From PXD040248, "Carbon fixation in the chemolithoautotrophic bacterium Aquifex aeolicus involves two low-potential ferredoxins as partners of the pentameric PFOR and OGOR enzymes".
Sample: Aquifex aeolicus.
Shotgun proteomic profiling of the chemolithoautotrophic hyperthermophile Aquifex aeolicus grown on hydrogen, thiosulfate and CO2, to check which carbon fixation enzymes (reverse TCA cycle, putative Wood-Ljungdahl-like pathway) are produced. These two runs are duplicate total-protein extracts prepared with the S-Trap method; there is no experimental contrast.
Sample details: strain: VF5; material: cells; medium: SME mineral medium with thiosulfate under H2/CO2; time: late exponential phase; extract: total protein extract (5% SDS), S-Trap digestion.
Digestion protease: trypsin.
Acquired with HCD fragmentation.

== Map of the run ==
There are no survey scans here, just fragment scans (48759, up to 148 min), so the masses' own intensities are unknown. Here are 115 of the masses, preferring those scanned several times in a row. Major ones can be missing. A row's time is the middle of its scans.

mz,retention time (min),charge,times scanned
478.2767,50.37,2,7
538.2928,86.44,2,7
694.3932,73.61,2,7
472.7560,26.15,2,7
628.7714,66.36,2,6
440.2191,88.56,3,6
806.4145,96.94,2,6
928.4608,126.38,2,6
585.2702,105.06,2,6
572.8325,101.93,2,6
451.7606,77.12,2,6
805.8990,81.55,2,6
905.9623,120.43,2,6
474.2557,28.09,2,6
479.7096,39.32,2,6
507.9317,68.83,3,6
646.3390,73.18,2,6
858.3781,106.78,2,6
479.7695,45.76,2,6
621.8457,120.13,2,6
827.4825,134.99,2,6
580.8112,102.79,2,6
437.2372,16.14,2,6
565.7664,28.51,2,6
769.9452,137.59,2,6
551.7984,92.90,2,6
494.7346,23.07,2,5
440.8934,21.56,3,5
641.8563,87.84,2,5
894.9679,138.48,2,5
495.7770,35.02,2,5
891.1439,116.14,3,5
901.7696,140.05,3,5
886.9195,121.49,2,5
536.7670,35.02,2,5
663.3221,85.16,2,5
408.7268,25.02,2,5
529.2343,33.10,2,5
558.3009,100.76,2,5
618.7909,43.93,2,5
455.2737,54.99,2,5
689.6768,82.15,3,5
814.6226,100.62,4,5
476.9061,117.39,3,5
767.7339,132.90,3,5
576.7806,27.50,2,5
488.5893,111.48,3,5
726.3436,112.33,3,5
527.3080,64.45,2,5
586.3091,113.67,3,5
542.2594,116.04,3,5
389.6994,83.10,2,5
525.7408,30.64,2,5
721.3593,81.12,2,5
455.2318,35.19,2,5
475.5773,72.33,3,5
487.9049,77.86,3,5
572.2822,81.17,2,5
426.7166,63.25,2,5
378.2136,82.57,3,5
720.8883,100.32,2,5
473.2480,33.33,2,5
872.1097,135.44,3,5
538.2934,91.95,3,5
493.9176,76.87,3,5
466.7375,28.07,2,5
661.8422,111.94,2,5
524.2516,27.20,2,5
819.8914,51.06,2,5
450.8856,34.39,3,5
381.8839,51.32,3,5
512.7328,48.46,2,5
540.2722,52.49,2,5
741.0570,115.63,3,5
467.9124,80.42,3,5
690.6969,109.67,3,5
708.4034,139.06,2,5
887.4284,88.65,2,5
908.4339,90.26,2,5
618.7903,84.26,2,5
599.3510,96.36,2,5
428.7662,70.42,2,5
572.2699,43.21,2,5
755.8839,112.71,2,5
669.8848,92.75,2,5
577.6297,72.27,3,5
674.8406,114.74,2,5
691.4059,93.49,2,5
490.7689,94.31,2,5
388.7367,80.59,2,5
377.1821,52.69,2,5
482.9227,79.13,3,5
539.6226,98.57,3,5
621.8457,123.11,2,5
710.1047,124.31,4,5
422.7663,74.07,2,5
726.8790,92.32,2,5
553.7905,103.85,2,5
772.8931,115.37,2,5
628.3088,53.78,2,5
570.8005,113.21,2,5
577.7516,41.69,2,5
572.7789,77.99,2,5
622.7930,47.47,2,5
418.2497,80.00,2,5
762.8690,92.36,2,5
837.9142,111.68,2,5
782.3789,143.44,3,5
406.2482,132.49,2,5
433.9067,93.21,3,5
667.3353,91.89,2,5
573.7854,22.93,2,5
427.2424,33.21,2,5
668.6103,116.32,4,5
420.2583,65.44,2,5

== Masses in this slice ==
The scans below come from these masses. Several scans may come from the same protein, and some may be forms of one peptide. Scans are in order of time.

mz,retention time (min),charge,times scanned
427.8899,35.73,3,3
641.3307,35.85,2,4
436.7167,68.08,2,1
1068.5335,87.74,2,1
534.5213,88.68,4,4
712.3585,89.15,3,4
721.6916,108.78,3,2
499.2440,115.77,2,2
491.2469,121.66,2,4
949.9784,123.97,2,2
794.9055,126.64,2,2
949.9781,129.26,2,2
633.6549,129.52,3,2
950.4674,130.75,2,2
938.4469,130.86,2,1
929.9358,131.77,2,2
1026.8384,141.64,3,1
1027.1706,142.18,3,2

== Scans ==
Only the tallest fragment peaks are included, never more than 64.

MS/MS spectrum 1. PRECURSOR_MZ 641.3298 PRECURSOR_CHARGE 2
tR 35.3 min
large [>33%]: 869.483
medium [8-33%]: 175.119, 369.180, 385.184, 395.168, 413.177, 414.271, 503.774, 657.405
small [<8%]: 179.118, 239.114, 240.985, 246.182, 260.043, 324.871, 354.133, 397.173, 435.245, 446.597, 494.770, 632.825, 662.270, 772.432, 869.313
Likeliest peptide: SSTHPDVVNAVR [90%]
Ions assigned: y8 (869.48), a4 (385.18), b4 (413.18), y6 (657.41), y1 (175.12), y9^2+ (503.77), b4-18 (395.17), internal TH (239.11), y9-18^2+ (494.77), y7 (772.43), y8^2+ (435.25)

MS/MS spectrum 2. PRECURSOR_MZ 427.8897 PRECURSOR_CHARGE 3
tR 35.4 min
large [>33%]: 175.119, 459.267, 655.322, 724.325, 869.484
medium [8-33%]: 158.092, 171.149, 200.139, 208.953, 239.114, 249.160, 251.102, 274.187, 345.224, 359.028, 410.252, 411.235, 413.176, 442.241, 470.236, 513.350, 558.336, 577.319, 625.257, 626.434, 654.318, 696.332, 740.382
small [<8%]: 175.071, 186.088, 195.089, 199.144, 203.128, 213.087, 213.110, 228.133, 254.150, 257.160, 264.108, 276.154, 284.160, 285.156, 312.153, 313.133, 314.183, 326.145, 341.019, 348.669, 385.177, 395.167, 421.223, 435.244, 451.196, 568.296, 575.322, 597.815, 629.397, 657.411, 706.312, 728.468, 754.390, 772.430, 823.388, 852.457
Same neutral mass as scan 1, at another charge and at about the same time. Recurring here: that scan's b4, y1, y7, y8 and y8^2+.
Likeliest peptide: SSTHPDVVNAVR [99%]
Ions assigned: y4 (459.27), b7 (724.33), y1 (175.12), y8 (869.48), b6 (625.26), y3 (345.22), a7 (696.33), internal VV-28 (171.15), b4 (413.18), y5 (558.34), internal TH (239.11), y2 (274.19), y4-17 (442.24), y1-17 (158.09), y8-17 (852.46), y2-17 (257.16), b7-18 (706.31), b2 (175.07), b8 (823.39), b4-18 (395.17), internal VNA (285.16), y7 (772.43), internal VV (199.14), internal NA (186.09), internal STH (326.15), y8^2+ (435.24), y11^2+ (597.82), b6^2+ (313.13), internal PD (213.09), internal PDV (312.15), internal THPD (451.20)

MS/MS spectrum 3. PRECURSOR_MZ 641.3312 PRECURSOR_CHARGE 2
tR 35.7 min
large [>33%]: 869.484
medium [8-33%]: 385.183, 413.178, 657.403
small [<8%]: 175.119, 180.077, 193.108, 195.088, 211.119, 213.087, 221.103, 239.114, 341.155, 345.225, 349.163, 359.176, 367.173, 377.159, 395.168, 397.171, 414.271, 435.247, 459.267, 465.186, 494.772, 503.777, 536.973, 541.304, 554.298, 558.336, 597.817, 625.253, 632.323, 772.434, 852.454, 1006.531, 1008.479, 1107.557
Same neutral mass as scan 2, at another charge and at about the same time. Shared peaks include that scan's y1, y3, y4, y5, y7, y8, y8^2+ and y11^2+.
Likeliest peptide: SSTHPDVVNAVR [99%]
Ions assigned: y8 (869.48), a4 (385.18), b4 (413.18), y6 (657.40), y9^2+ (503.78), b4-18 (395.17), internal TH (239.11), y1 (175.12), y7 (772.43), y9-18^2+ (494.77), p-18^2+ (632.32), internal TH-28 (211.12), y5 (558.34), y8^2+ (435.25), y9 (1006.53), b10 (1008.48), y10^2+ (554.30), y11^2+ (597.82), y8-17 (852.45), b6 (625.25), b11 (1107.56), internal TH-18 (221.10), y4 (459.27), internal PD (213.09), y5-17 (541.30), y3 (345.23)

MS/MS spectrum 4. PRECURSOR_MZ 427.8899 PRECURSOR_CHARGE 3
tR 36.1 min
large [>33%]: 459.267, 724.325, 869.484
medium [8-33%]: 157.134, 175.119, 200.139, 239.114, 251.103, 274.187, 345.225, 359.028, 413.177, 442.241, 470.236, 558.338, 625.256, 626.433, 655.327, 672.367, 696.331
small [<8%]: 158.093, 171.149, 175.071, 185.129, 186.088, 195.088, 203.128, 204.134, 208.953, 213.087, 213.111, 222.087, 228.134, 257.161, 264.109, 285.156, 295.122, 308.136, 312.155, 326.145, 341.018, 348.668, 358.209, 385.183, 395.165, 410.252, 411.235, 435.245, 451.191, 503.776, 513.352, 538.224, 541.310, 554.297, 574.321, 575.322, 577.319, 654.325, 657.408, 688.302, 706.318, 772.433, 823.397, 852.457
The same neutral mass as scan 3, at another charge and at about the same time. Shared peaks include scan 3's y4, y5, y6, y7, y8, y8^2+, y9^2+ and y10^2+.
Likeliest peptide: SSTHPDVVNAVR [99%]
Ions assigned: y4 (459.27), b7 (724.33), y8 (869.48), b6 (625.26), y1 (175.12), a7 (696.33), y3 (345.23), b4 (413.18), y5 (558.34), internal TH (239.11), y4-17 (442.24), y2 (274.19), y8-17 (852.46), y6 (657.41), y1-17 (158.09), b8 (823.40), y2-17 (257.16), internal PD (213.09), y7 (772.43), internal VNA (285.16), b2 (175.07), a4 (385.18), internal NA (186.09), internal STH (326.15), b7-18 (706.32), internal PDV (312.16), y8^2+ (435.25), y5-17 (541.31), b4-18 (395.17), internal STH-18 (308.14), y9^2+ (503.78), internal THPD (451.19), y10^2+ (554.30)

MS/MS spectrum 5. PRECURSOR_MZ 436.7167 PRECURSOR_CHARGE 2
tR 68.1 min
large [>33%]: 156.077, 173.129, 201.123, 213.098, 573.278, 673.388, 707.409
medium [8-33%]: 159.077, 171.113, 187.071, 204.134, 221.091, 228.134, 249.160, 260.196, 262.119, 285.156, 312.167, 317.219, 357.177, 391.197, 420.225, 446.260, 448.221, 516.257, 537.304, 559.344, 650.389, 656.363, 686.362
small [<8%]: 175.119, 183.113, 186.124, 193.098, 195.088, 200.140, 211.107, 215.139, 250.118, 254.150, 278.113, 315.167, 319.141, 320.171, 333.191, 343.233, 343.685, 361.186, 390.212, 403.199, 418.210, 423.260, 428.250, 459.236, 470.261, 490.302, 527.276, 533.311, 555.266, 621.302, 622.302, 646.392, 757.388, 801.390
Likeliest peptide: ADIGGFVGH [99%]
Ions assigned: y6 (573.28), y2 (213.10), y1 (156.08), y5 (516.26), internal IGG (228.13), b2 (187.07), y3 (312.17), y7 (686.36), b4 (357.18), a2 (159.08), internal GGF (262.12), y4 (459.24), y2-18 (195.09), y8 (801.39), y7^2+ (343.69), internal GGFV (361.19)

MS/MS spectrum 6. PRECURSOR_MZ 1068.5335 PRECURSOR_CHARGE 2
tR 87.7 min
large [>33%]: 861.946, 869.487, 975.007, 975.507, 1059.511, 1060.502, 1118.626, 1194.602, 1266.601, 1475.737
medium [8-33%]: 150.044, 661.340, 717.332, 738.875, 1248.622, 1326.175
Likeliest peptide: ADIGGFVGHSSTHPDVVNAVR picked at isotope +1 [60%]; anything else [40%]
Ions assigned: y19^2+ 13C (975.51), y8 (869.49), y19^2+ (975.01), y14 (1475.74), b13 (1266.60)

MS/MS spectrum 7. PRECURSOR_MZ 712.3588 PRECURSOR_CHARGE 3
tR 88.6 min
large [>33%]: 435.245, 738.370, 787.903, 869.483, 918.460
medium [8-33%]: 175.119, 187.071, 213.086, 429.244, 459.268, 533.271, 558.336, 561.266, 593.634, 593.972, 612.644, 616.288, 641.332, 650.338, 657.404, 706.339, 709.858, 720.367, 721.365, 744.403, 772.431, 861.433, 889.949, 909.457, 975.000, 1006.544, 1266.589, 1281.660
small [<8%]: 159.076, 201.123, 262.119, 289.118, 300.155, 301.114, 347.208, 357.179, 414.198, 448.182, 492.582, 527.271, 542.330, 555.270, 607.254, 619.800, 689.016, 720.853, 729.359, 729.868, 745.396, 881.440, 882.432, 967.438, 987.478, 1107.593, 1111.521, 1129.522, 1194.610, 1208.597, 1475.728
Compared with scan 4, this peptide measures about 853.41 Da heavier. The peaks in common include scan 4's y1, y4, y5, y6, y7, y8 and y8^2+. Shifted by that mass: that scan's b4 to 1266.59 (b13 here).
Likeliest peptide: ADIGGFVGHSSTHPDVVNAVR [99%]
Ions assigned: y8 (869.48), y18^2+ (918.46), y14^2+ (738.37), y15^2+ (787.90), y8^2+ (435.25), y17^2+ (889.95), y18^3+ (612.64), y19^3+ (650.34), y6 (657.40), y13^2+ (709.86), y12^2+ (641.33), y7 (772.43), y12 (1281.66), y5 (558.34), y1 (175.12), y16^2+ (861.43), b2 (187.07), y9 (1006.54), y18-18^2+ (909.46), y19^2+ (975.00), b6 (561.27), a6 (533.27), internal PD (213.09), y4 (459.27), b13 (1266.59), a2 (159.08), y11 (1194.61), internal GGF (262.12), y10 (1107.59), b5 (414.20), b3 (300.16), y17-17^2+ (881.44), b4 (357.18), y14-18^2+ (729.36), y14 (1475.73), b12-18 (1111.52), b12 (1129.52)

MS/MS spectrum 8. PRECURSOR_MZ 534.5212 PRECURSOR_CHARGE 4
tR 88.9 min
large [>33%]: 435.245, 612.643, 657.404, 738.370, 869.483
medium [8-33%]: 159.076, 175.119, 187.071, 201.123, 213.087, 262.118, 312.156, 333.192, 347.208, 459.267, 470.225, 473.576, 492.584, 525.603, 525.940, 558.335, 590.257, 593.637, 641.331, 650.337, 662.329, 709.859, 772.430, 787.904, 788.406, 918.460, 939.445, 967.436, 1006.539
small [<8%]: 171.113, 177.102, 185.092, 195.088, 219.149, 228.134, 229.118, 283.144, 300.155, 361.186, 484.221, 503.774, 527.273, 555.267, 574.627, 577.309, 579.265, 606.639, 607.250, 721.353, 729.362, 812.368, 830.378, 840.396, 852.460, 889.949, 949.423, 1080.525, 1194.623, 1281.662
Same neutral mass as scan 7, at another charge and at about the same time. Shared peaks include scan 7's y12^2+, y13^2+, y14^2+, y15^2+, y17^2+, y18^2+, y18^3+ and y19^3+.
Likeliest peptide: ADIGGFVGHSSTHPDVVNAVR [99%]
Ions assigned: y8 (869.48), y14^2+ (738.37), y18^3+ (612.64), y8^2+ (435.25), y6 (657.40), b2 (187.07), internal DI-28 (201.12), y12^2+ (641.33), a2 (159.08), internal GGF (262.12), y18^2+ (918.46), y13^2+ (709.86), y7 (772.43), y5 (558.34), y15^2+ 13C (788.41), y15^2+ (787.90), y4 (459.27), y17^3+ (593.64), y1 (175.12), internal PD (213.09), y19^3+ (650.34), y15^3+ 13C (525.94), y14^3+ (492.58), y9 (1006.54), y15^3+ (525.60), y13^3+ (473.58), internal PDV (312.16), internal GH (195.09), y16^3+ (574.63), y17^2+ (889.95), y14-18^2+ (729.36), y11 (1194.62), internal GGFV (361.19), internal IGG (228.13), y12 (1281.66), internal DI (229.12), b3 (300.16), internal PD-28 (185.09), y9^2+ (503.77), internal IG (171.11), y8-17 (852.46)

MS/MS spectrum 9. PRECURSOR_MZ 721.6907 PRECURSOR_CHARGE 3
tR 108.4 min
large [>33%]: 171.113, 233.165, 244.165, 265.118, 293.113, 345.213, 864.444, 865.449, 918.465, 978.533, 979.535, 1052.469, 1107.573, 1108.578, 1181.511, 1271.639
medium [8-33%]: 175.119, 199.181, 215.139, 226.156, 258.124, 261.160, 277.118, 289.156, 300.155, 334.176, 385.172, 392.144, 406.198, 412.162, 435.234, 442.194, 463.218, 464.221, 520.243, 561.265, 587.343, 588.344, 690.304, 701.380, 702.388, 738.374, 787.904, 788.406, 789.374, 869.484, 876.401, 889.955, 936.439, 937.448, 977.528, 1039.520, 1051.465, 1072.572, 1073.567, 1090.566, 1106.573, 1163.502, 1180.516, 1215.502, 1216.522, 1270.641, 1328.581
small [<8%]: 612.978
Likeliest peptide: [+27.9949]-ADIGGFVGHSSTHPDVVNAVR [40%]; anything else [60%]
Ions assigned: y18^2+ (918.47), y8 (869.48), y14^2+ (738.37), b5 (442.19), y1 (175.12), b4 (385.17), y17^2+ (889.96), b19-18^2+ (936.44), a3 (300.16), y10-17 (1090.57), y15^2+ 13C (788.41), y15^2+ (787.90)

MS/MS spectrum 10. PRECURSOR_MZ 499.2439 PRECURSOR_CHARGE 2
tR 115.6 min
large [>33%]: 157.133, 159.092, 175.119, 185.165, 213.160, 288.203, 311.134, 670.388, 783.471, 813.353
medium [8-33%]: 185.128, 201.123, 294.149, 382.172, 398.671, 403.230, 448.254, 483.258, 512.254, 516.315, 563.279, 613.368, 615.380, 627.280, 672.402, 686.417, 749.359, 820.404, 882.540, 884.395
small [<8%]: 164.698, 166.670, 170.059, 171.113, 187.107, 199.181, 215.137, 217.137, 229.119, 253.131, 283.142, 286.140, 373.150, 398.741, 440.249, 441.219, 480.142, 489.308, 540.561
Likeliest peptide: IAWDAFM[+15.9949]K [99%]
Ions assigned: a2 (157.13), y6 (813.35), Imm-W (159.09), y6-64 (749.36), y5 (627.28), b2 (185.13), y7 (884.40), y7-64 (820.40), y4 (512.25), y6-17^2+ (398.67), y5-64 (563.28), y2 (294.15), y4-64 (448.25), internal AWD (373.15), y3 (441.22)
Probably co-isolated: IVLGLPLDR (2+), giving y1 (175.12), b2 (213.16), y3 (403.23), y5 (613.37), y6 (670.39), y7 (783.47), y8 (882.54)

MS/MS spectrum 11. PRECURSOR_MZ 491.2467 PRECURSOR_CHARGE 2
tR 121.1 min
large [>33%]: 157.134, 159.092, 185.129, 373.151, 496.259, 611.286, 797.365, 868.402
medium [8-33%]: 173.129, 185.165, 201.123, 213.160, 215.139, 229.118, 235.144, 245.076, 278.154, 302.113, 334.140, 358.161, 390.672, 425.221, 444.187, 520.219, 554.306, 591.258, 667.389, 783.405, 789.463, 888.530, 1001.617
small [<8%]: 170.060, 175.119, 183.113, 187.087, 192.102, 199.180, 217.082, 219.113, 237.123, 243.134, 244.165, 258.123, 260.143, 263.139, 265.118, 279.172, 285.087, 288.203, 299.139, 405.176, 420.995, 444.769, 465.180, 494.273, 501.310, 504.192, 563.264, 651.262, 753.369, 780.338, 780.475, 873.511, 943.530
Relative to scan 10, the neutral mass is about 15.99 Da lighter. Shared peaks include that scan's b2. Moved by the same mass: that scan's y2 to 278.15, y3 to 425.22, y4 to 496.26, y5 to 611.29, y6 to 797.37.
Likeliest peptide: IAWDAFMK [99%]
Ions assigned: y6 (797.37), y7 (868.40), a2 (157.13), y5 (611.29), Imm-W (159.09), y4 (496.26), internal AWD (373.15), b2 (185.13), y2 (278.15), y3 (425.22), internal DAF (334.14), internal WD (302.11), y6-17^2+ (390.67), internal AWDA (444.19), internal WDAF (520.22), internal AF (219.11), internal AW (258.12), internal DAFM (465.18), y6-17 (780.34), y2-18 (260.14)
Probably co-isolated: LDEIIVFRPLEK (3+), giving b2 (229.12), b3 (358.16), y6 (789.46), y7 (888.53), y8 (1001.62)

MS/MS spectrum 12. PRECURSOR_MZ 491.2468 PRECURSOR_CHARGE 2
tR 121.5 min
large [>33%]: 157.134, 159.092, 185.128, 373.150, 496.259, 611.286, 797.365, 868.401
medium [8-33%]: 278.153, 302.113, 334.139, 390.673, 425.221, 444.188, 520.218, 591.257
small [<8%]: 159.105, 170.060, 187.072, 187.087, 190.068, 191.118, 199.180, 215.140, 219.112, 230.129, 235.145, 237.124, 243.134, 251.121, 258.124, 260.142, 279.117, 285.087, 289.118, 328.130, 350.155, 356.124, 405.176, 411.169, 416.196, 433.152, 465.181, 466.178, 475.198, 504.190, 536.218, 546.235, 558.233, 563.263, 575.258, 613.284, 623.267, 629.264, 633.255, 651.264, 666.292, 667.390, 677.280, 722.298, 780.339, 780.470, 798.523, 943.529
Same precursor as scan 11 and at about the same time. Recurring here: scan 11's b2, y2, y3, y4, y5, y6 and y7.
Likeliest peptide: IAWDAFMK [99%]
Ions assigned: y6 (797.37), y7 (868.40), a2 (157.13), y4 (496.26), Imm-W (159.09), y5 (611.29), b2 (185.13), internal AWD (373.15), y2 (278.15), y3 (425.22), internal DAF (334.14), y6-17^2+ (390.67), internal AWDA (444.19), internal WD (302.11), internal WDAF (520.22), internal AW (258.12), internal AF (219.11), y2-18 (260.14), internal AW-28 (230.13), internal DAFM (465.18), y6-17 (780.34), internal FM-28 (251.12), internal AF-28 (191.12), internal AFM (350.16), internal FM (279.12), internal DA (187.07)

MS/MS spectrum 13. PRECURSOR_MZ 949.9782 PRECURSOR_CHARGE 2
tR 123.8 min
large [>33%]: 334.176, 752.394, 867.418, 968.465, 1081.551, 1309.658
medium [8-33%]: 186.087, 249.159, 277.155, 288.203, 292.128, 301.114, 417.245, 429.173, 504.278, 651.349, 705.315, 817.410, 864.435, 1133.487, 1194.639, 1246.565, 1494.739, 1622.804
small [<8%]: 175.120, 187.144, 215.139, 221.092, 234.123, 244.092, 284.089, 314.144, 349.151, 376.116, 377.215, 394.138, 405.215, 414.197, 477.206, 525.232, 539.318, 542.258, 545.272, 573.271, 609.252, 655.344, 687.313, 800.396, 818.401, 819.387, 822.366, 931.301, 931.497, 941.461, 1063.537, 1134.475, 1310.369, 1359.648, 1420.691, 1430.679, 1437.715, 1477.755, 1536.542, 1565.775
Likeliest peptide: LYGAGQDLLTDTFSGNVK [99%]
Ions assigned: y9 (968.47), y10 (1081.55), y8 (867.42), y12 (1309.66), y7 (752.39), b3 (334.18), a2 (249.16), y14 (1494.74), y11 (1194.64), y5 (504.28), y16 (1622.80), y4 (417.25), y6 (651.35), b2 (277.16), internal GQD (301.11), b7 (705.32), internal GQ (186.09), internal YGA (292.13), internal LT-28 (187.14), y12^2+ (655.34), b8 (818.40), b4 (405.22), b7-18 (687.31), y13 (1437.72), b8-18 (800.40), y13-17 (1420.69), y10-18 (1063.54), internal YGAG (349.15), internal QD (244.09), a4 (377.22), y15 (1565.78), internal YG (221.09), b9 (931.50), p-17^2+ (941.46), internal GQDL (414.20), internal GAGQ (314.14), internal LT (215.14), b6-17 (573.27)
Probably co-isolated: GIPSIAIIHEGDYEDIR (2+), giving y1 (175.12), y2 (288.20), b6 (539.32), y9 (1133.49), y10 (1246.57), y11 (1359.65)

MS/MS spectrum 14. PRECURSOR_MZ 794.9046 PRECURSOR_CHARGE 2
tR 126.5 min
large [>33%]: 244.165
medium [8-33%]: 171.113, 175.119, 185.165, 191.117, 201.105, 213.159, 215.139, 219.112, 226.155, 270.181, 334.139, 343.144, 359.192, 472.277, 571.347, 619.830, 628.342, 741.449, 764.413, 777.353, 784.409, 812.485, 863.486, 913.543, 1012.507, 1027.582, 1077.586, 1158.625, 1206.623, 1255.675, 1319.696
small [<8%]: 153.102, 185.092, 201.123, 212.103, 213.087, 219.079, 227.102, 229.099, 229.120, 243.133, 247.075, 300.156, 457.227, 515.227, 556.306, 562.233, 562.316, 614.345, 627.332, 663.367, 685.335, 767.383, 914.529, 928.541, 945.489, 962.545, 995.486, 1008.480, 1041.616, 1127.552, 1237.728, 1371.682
Likeliest peptide: FADPMNTAGLVIDPK [99%]
Ions assigned: y2 (244.17), y10 (1027.58), y7 (741.45), y8 (812.49), b3 (334.14), y12^2+ (628.34), internal GL (171.11), y12 (1255.68), y9 (913.54), b2 (219.11), a2 (191.12), internal GLV (270.18), b2-18 (201.11), y11 (1158.63), y5 (571.35), internal PMN (343.14), y2-18 (226.16), y3 (359.19), internal LV-28 (185.17), y12-17^2+ (619.83), internal LV (213.16), y4 (472.28), internal DP (213.09), internal PM (229.10), internal ID-28 (201.12), internal DP-28 (185.09), b5 (562.23), internal ID (229.12), internal PMNTA (515.23)

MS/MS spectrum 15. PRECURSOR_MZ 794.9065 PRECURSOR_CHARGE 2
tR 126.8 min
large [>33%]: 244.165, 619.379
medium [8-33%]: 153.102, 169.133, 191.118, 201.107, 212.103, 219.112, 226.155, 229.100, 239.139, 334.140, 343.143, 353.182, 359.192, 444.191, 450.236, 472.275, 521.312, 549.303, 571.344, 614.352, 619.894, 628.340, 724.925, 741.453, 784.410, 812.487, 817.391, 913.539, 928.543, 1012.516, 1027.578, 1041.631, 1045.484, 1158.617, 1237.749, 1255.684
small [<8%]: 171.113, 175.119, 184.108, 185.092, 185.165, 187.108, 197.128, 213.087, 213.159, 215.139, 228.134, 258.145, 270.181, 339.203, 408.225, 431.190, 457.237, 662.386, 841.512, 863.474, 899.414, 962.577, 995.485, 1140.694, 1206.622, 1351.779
The same precursor as scan 14 and at about the same time. The peaks in common include that scan's y4, y5, y7, y8, y9, y10, y11 and y12^2+.
Likeliest peptide: FADPMNTAGLVIDPK [99%]
Ions assigned: y2 (244.17), y10 (1027.58), y7 (741.45), y8 (812.49), b3 (334.14), y12^2+ (628.34), y9 (913.54), a2 (191.12), b2 (219.11), internal PMN (343.14), y3 (359.19), y2-18 (226.16), y4 (472.28), y5 (571.34), y11 (1158.62), internal PMNT (444.19), internal GLV (270.18), b4 (431.19)

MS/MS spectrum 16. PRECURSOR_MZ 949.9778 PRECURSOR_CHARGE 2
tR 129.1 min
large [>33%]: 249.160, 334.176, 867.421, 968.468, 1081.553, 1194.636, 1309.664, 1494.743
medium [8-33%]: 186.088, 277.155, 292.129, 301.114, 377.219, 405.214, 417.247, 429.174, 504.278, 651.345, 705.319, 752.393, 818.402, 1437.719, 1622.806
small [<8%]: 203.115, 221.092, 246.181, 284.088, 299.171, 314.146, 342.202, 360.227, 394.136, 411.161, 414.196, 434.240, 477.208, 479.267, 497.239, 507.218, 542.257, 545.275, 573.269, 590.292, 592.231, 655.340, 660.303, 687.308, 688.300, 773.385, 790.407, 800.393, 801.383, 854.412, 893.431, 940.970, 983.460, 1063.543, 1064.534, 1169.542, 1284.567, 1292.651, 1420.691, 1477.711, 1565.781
Same precursor as scan 13, but 5 min later. Shared peaks include scan 13's y10, y11, y12, y12^2+, y13, y14, y15 and y16.
Likeliest peptide: LYGAGQDLLTDTFSGNVK [99%]
Ions assigned: y9 (968.47), y10 (1081.55), y12 (1309.66), b3 (334.18), a2 (249.16), y14 (1494.74), y11 (1194.64), y8 (867.42), y7 (752.39), y16 (1622.81), y5 (504.28), b2 (277.16), y4 (417.25), y6 (651.35), b7 (705.32), internal GQD (301.11), b4 (405.21), a4 (377.22), internal GQ (186.09), y13 (1437.72), internal YGA (292.13), b8 (818.40), y15 (1565.78), y12^2+ (655.34), y13-17 (1420.69), b7-18 (687.31), y17^2+ (893.43), y14-17 (1477.71), b8-18 (800.39), internal GAGQ (314.15), b6 (590.29), internal YG (221.09), y2 (246.18), b7-17 (688.30), b6-17 (573.27), y10-17 (1064.53), a8 (790.41), b8-17 (801.38), y10-18 (1063.54), y3 (360.23), p-18^2+ (940.97), internal DLL (342.20), internal GQDL (414.20)
Probably co-isolated: GEATEQDWEGFDFVNR (2+), giving y7 (854.41), y8 (983.46), y9 (1169.54), y10 (1284.57)

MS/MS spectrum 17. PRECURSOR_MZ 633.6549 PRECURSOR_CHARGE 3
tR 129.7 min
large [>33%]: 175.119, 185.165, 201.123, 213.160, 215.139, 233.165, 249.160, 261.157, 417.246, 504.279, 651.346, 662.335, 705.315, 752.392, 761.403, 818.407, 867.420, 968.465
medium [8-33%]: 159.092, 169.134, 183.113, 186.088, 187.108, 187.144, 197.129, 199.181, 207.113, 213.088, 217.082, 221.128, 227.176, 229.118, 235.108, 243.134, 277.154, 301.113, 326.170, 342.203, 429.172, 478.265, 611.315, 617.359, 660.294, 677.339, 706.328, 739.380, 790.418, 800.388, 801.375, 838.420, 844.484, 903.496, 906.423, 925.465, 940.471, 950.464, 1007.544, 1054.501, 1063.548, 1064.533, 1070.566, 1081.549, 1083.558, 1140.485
Same neutral mass as scan 13, at another charge, but 6 min later. Recurring here: that scan's b8, y4, y5, y6, y7, y8, y9 and y10.
Likeliest peptide: LYGAGQDLLTDTFSGNVK [99%]
Ions assigned: a2 (249.16), y9 (968.47), y5 (504.28), b7 (705.32), y8 (867.42), y6 (651.35), y7 (752.39), b8 (818.41), y4 (417.25), y10-18 (1063.55), y10 (1081.55), y10-17 (1064.53), internal GAG (186.09), b2 (277.15), b8-18 (800.39), b8-17 (801.38), y9-18 (950.46), internal GQD (301.11), internal DLL (342.20)

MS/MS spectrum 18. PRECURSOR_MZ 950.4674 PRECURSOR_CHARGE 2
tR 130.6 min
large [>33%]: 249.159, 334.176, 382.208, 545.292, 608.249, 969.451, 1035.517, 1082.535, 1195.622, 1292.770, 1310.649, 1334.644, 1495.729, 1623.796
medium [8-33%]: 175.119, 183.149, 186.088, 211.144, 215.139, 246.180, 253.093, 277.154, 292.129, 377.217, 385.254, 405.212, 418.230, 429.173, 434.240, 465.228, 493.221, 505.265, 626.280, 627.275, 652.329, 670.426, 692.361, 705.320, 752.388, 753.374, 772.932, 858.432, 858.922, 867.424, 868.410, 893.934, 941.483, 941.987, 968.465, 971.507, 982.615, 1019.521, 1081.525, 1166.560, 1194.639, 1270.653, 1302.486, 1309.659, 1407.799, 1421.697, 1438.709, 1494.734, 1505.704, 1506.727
Relative to scan 17, the neutral mass is about 0.98 Da heavier. Recurring here: scan 17's b2 and b7. Moved by the same mass: that scan's y4 to 418.23, y5 to 505.27, y6 to 652.33, y7 to 753.37, y8 to 868.41.
Likeliest peptide: LYGAGQDLLTDTFSGN[+0.9840]VK [98%]
Ions assigned: y9 (969.45), y10 (1082.54), b3 (334.18), a2 (249.16), y14 (1495.73), y12 (1310.65), y11 (1195.62), y16 (1623.80), y7 (753.37), y8 (868.41), b2 (277.15), y5 (505.27), y2 (246.18), b7 (705.32), y6 (652.33), internal LT (215.14), y17^2+ (893.93), b4 (405.21), a4 (377.22), y13 (1438.71), internal YGA (292.13), y4 (418.23), internal GQ (186.09)

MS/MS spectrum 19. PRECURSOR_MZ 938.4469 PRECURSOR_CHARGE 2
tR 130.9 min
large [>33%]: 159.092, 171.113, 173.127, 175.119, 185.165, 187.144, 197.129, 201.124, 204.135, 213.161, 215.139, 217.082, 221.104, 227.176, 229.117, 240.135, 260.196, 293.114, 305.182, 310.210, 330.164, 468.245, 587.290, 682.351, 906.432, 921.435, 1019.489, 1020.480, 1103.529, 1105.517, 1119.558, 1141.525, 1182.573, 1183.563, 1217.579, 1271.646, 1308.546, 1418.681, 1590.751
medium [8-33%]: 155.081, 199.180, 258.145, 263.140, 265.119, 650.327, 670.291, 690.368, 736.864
Likeliest peptide: M[+15.9949]HDGFTFEVLDVYTGK picked at isotope +1 [75%]; anything else [25%]
Ions assigned: y4 (468.25), y2 (204.14), y3 (305.18), b2-64 (221.10), y14 (1590.75), y11 (1271.65), b11 (1308.55), y6 (682.35)

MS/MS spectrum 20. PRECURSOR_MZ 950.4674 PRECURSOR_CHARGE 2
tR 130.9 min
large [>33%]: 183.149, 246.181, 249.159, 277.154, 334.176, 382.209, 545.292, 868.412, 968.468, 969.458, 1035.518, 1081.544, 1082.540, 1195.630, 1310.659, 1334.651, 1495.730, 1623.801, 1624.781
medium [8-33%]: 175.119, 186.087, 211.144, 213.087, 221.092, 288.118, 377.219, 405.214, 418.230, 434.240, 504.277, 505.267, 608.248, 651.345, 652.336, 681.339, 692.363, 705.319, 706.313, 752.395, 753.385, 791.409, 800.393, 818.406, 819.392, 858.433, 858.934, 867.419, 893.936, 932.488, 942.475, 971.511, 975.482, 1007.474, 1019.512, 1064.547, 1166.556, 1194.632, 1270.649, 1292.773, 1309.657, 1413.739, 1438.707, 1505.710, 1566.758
Same precursor as scan 18 and at about the same time. The peaks in common include scan 18's y9, y10, y11, y12, y13, y14, y16 and y17^2+.
Likeliest peptide: LYGAGQDLLTDTFSGN[+0.9840]VK [98%]
Ions assigned: y9 (969.46), a2 (249.16), y10 (1082.54), b3 (334.18), y12 (1310.66), y14 (1495.73), y16 (1623.80), y2 (246.18), y11 (1195.63), b2 (277.15), y8 (868.41), y7 (753.39), y5 (505.27), a4 (377.22), y13 (1438.71), y6 (652.34), internal GQ (186.09), b7 (705.32), b4 (405.21), y17^2+ (893.94), internal YG (221.09), y4 (418.23), y15 (1566.76), b8 (818.41), b8-18 (800.39)

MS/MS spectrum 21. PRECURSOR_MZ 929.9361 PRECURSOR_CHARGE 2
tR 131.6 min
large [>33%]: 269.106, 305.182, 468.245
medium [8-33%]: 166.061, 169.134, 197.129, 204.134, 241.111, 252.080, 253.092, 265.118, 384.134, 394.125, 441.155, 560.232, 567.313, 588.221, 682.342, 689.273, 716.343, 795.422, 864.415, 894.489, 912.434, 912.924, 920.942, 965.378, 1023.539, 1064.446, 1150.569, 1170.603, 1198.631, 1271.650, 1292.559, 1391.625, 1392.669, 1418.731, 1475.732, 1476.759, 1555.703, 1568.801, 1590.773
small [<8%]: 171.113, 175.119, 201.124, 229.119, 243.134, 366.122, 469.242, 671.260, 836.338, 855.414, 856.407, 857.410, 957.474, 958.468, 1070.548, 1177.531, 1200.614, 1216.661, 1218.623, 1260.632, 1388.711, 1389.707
Likeliest peptide: MHDGFTFEVLDVYTGK [99%]
Ions assigned: b2 (269.11), y3 (305.18), y4 (468.25), y14 (1590.77), b3 (384.13), y2 (204.13), y15^2+ (864.42), y5 (567.31), y11 (1271.65), b11 (1292.56), a2 (241.11), y7 (795.42), y13 (1475.73), b5 (588.22), y6 (682.34), y10 (1170.60), a5 (560.23), b4 (441.16), internal YT (265.12), b8 (965.38), b9 (1064.45), b12 (1391.63), y9 (1023.54), internal HD (253.09), y8 (894.49), b6 (689.27), y12 (1418.73), b10 (1177.53), y15-18^2+ (855.41), b3-18 (366.12), b6-18 (671.26), b7 (836.34), internal EV-28 (201.12), internal EV (229.12)

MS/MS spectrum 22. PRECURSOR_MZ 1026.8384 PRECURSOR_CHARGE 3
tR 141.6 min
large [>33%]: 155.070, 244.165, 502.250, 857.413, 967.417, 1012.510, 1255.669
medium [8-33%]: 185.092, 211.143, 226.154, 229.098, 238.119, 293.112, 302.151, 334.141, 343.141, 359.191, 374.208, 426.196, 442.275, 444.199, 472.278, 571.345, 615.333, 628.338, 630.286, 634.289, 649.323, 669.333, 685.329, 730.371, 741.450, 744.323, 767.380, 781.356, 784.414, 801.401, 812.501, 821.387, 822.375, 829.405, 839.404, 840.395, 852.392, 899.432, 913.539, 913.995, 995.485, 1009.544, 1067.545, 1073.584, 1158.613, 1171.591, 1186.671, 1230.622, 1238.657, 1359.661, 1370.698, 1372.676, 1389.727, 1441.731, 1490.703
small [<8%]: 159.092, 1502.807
Relative to scan 15, the neutral mass is about 1489.69 Da heavier. The peaks in common include scan 15's y3, y4, y5, y7, y8, y9, y11 and y12^2+.
Likeliest peptide: TSPSAWNLPLYEMFADPMNTAGLVIDPK [99%]
Ions assigned: y2 (244.17), y12 (1255.67), b8 (857.41), y13 (1370.70), y7 (741.45), y12^2+ (628.34), internal PSAWNL (669.33), b8-18 (839.40), y5 (571.35), b8-17 (840.40), y3 (359.19), b12 (1359.66), y14 (1441.73), y8 (812.50), y9 (913.54), y4 (472.28), internal PLYEM (634.29), internal PMN (343.14), b6 (630.29), b10 (1067.55), internal PLYEMF (781.36), y11 (1158.61), internal LP (211.14), internal YE (293.11), internal FAD (334.14), internal PLY (374.21), b11 (1230.62), b13 (1490.70), y12-17 (1238.66), b7 (744.32), b5-18 (426.20), y2-18 (226.15), internal SP (185.09), internal PM (229.10), Imm-W (159.09)

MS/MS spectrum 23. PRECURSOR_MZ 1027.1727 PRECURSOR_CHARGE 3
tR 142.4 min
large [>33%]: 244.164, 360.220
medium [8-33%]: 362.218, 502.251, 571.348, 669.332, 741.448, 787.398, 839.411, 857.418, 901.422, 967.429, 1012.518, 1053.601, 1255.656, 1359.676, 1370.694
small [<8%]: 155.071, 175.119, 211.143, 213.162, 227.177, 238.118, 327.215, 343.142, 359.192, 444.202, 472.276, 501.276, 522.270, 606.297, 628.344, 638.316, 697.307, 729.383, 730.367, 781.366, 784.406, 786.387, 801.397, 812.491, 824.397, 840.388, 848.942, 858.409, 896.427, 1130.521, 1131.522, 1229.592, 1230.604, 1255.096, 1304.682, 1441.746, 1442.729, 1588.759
Likeliest peptide: TSPSAWNLPLYEMFADPMNTAGLVIDPK picked at isotope +1 [90%]
Ions assigned: y2 (244.16), y12 (1255.66), b8 (857.42), b12 (1359.68), y7-18^2+ (362.22), y13 (1370.69), y7 (741.45), y5 (571.35), b8-18 (839.41), internal PSAWNL (669.33), b8-17 (840.39), y3 (359.19), y14 (1441.75), y8 (812.49), y15-17^2+ (786.39), b11 (1230.60), y12^2+ (628.34), internal PMN (343.14), y4 (472.28), b5 (444.20)

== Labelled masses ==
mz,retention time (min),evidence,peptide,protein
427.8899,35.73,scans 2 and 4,SSTHPDVVNAVR,fbp
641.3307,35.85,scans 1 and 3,SSTHPDVVNAVR,fbp
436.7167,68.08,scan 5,ADIGGFVGH,fbp
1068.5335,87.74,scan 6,ADIGGFVGHSSTHPDVVNAVR picked at isotope +1 (uncertain),"fbp, if the peptide is right"
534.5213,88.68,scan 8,ADIGGFVGHSSTHPDVVNAVR,fbp
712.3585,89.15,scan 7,ADIGGFVGHSSTHPDVVNAVR,fbp
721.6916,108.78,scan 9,[+27.9949]-ADIGGFVGHSSTHPDVVNAVR (only a guess),"fbp, if the peptide is right"
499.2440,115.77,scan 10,IAWDAFM[+15.9949]K,fbp
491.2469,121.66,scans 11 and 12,IAWDAFMK,fbp
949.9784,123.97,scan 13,LYGAGQDLLTDTFSGNVK,fbp
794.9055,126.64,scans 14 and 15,FADPMNTAGLVIDPK,fbp
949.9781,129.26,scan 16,LYGAGQDLLTDTFSGNVK,fbp
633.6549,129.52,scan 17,LYGAGQDLLTDTFSGNVK,fbp
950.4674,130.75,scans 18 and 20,LYGAGQDLLTDTFSGN[+0.9840]VK,fbp
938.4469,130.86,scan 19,M[+15.9949]HDGFTFEVLDVYTGK picked at isotope +1 (uncertain),"fbp, if the peptide is right"
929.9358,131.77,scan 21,MHDGFTFEVLDVYTGK,fbp
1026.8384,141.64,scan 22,TSPSAWNLPLYEMFADPMNTAGLVIDPK,fbp
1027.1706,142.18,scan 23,TSPSAWNLPLYEMFADPMNTAGLVIDPK picked at isotope +1,fbp

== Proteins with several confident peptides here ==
- Scans 1, 2, 3, 4, 5, 7, 8, 10, 11, 12, 13, 14, 15, 16, 17, 18, 20, 21, 22 and 23: 8 peptides of Fructose-1,6-bisphosphate aldolase/phosphatase (fbp, O67659). These scans cover residues 10-30, 72-79, 89-106 and 133-176 of its 381 residues. Scans 6, 9 and 19 may belong here too.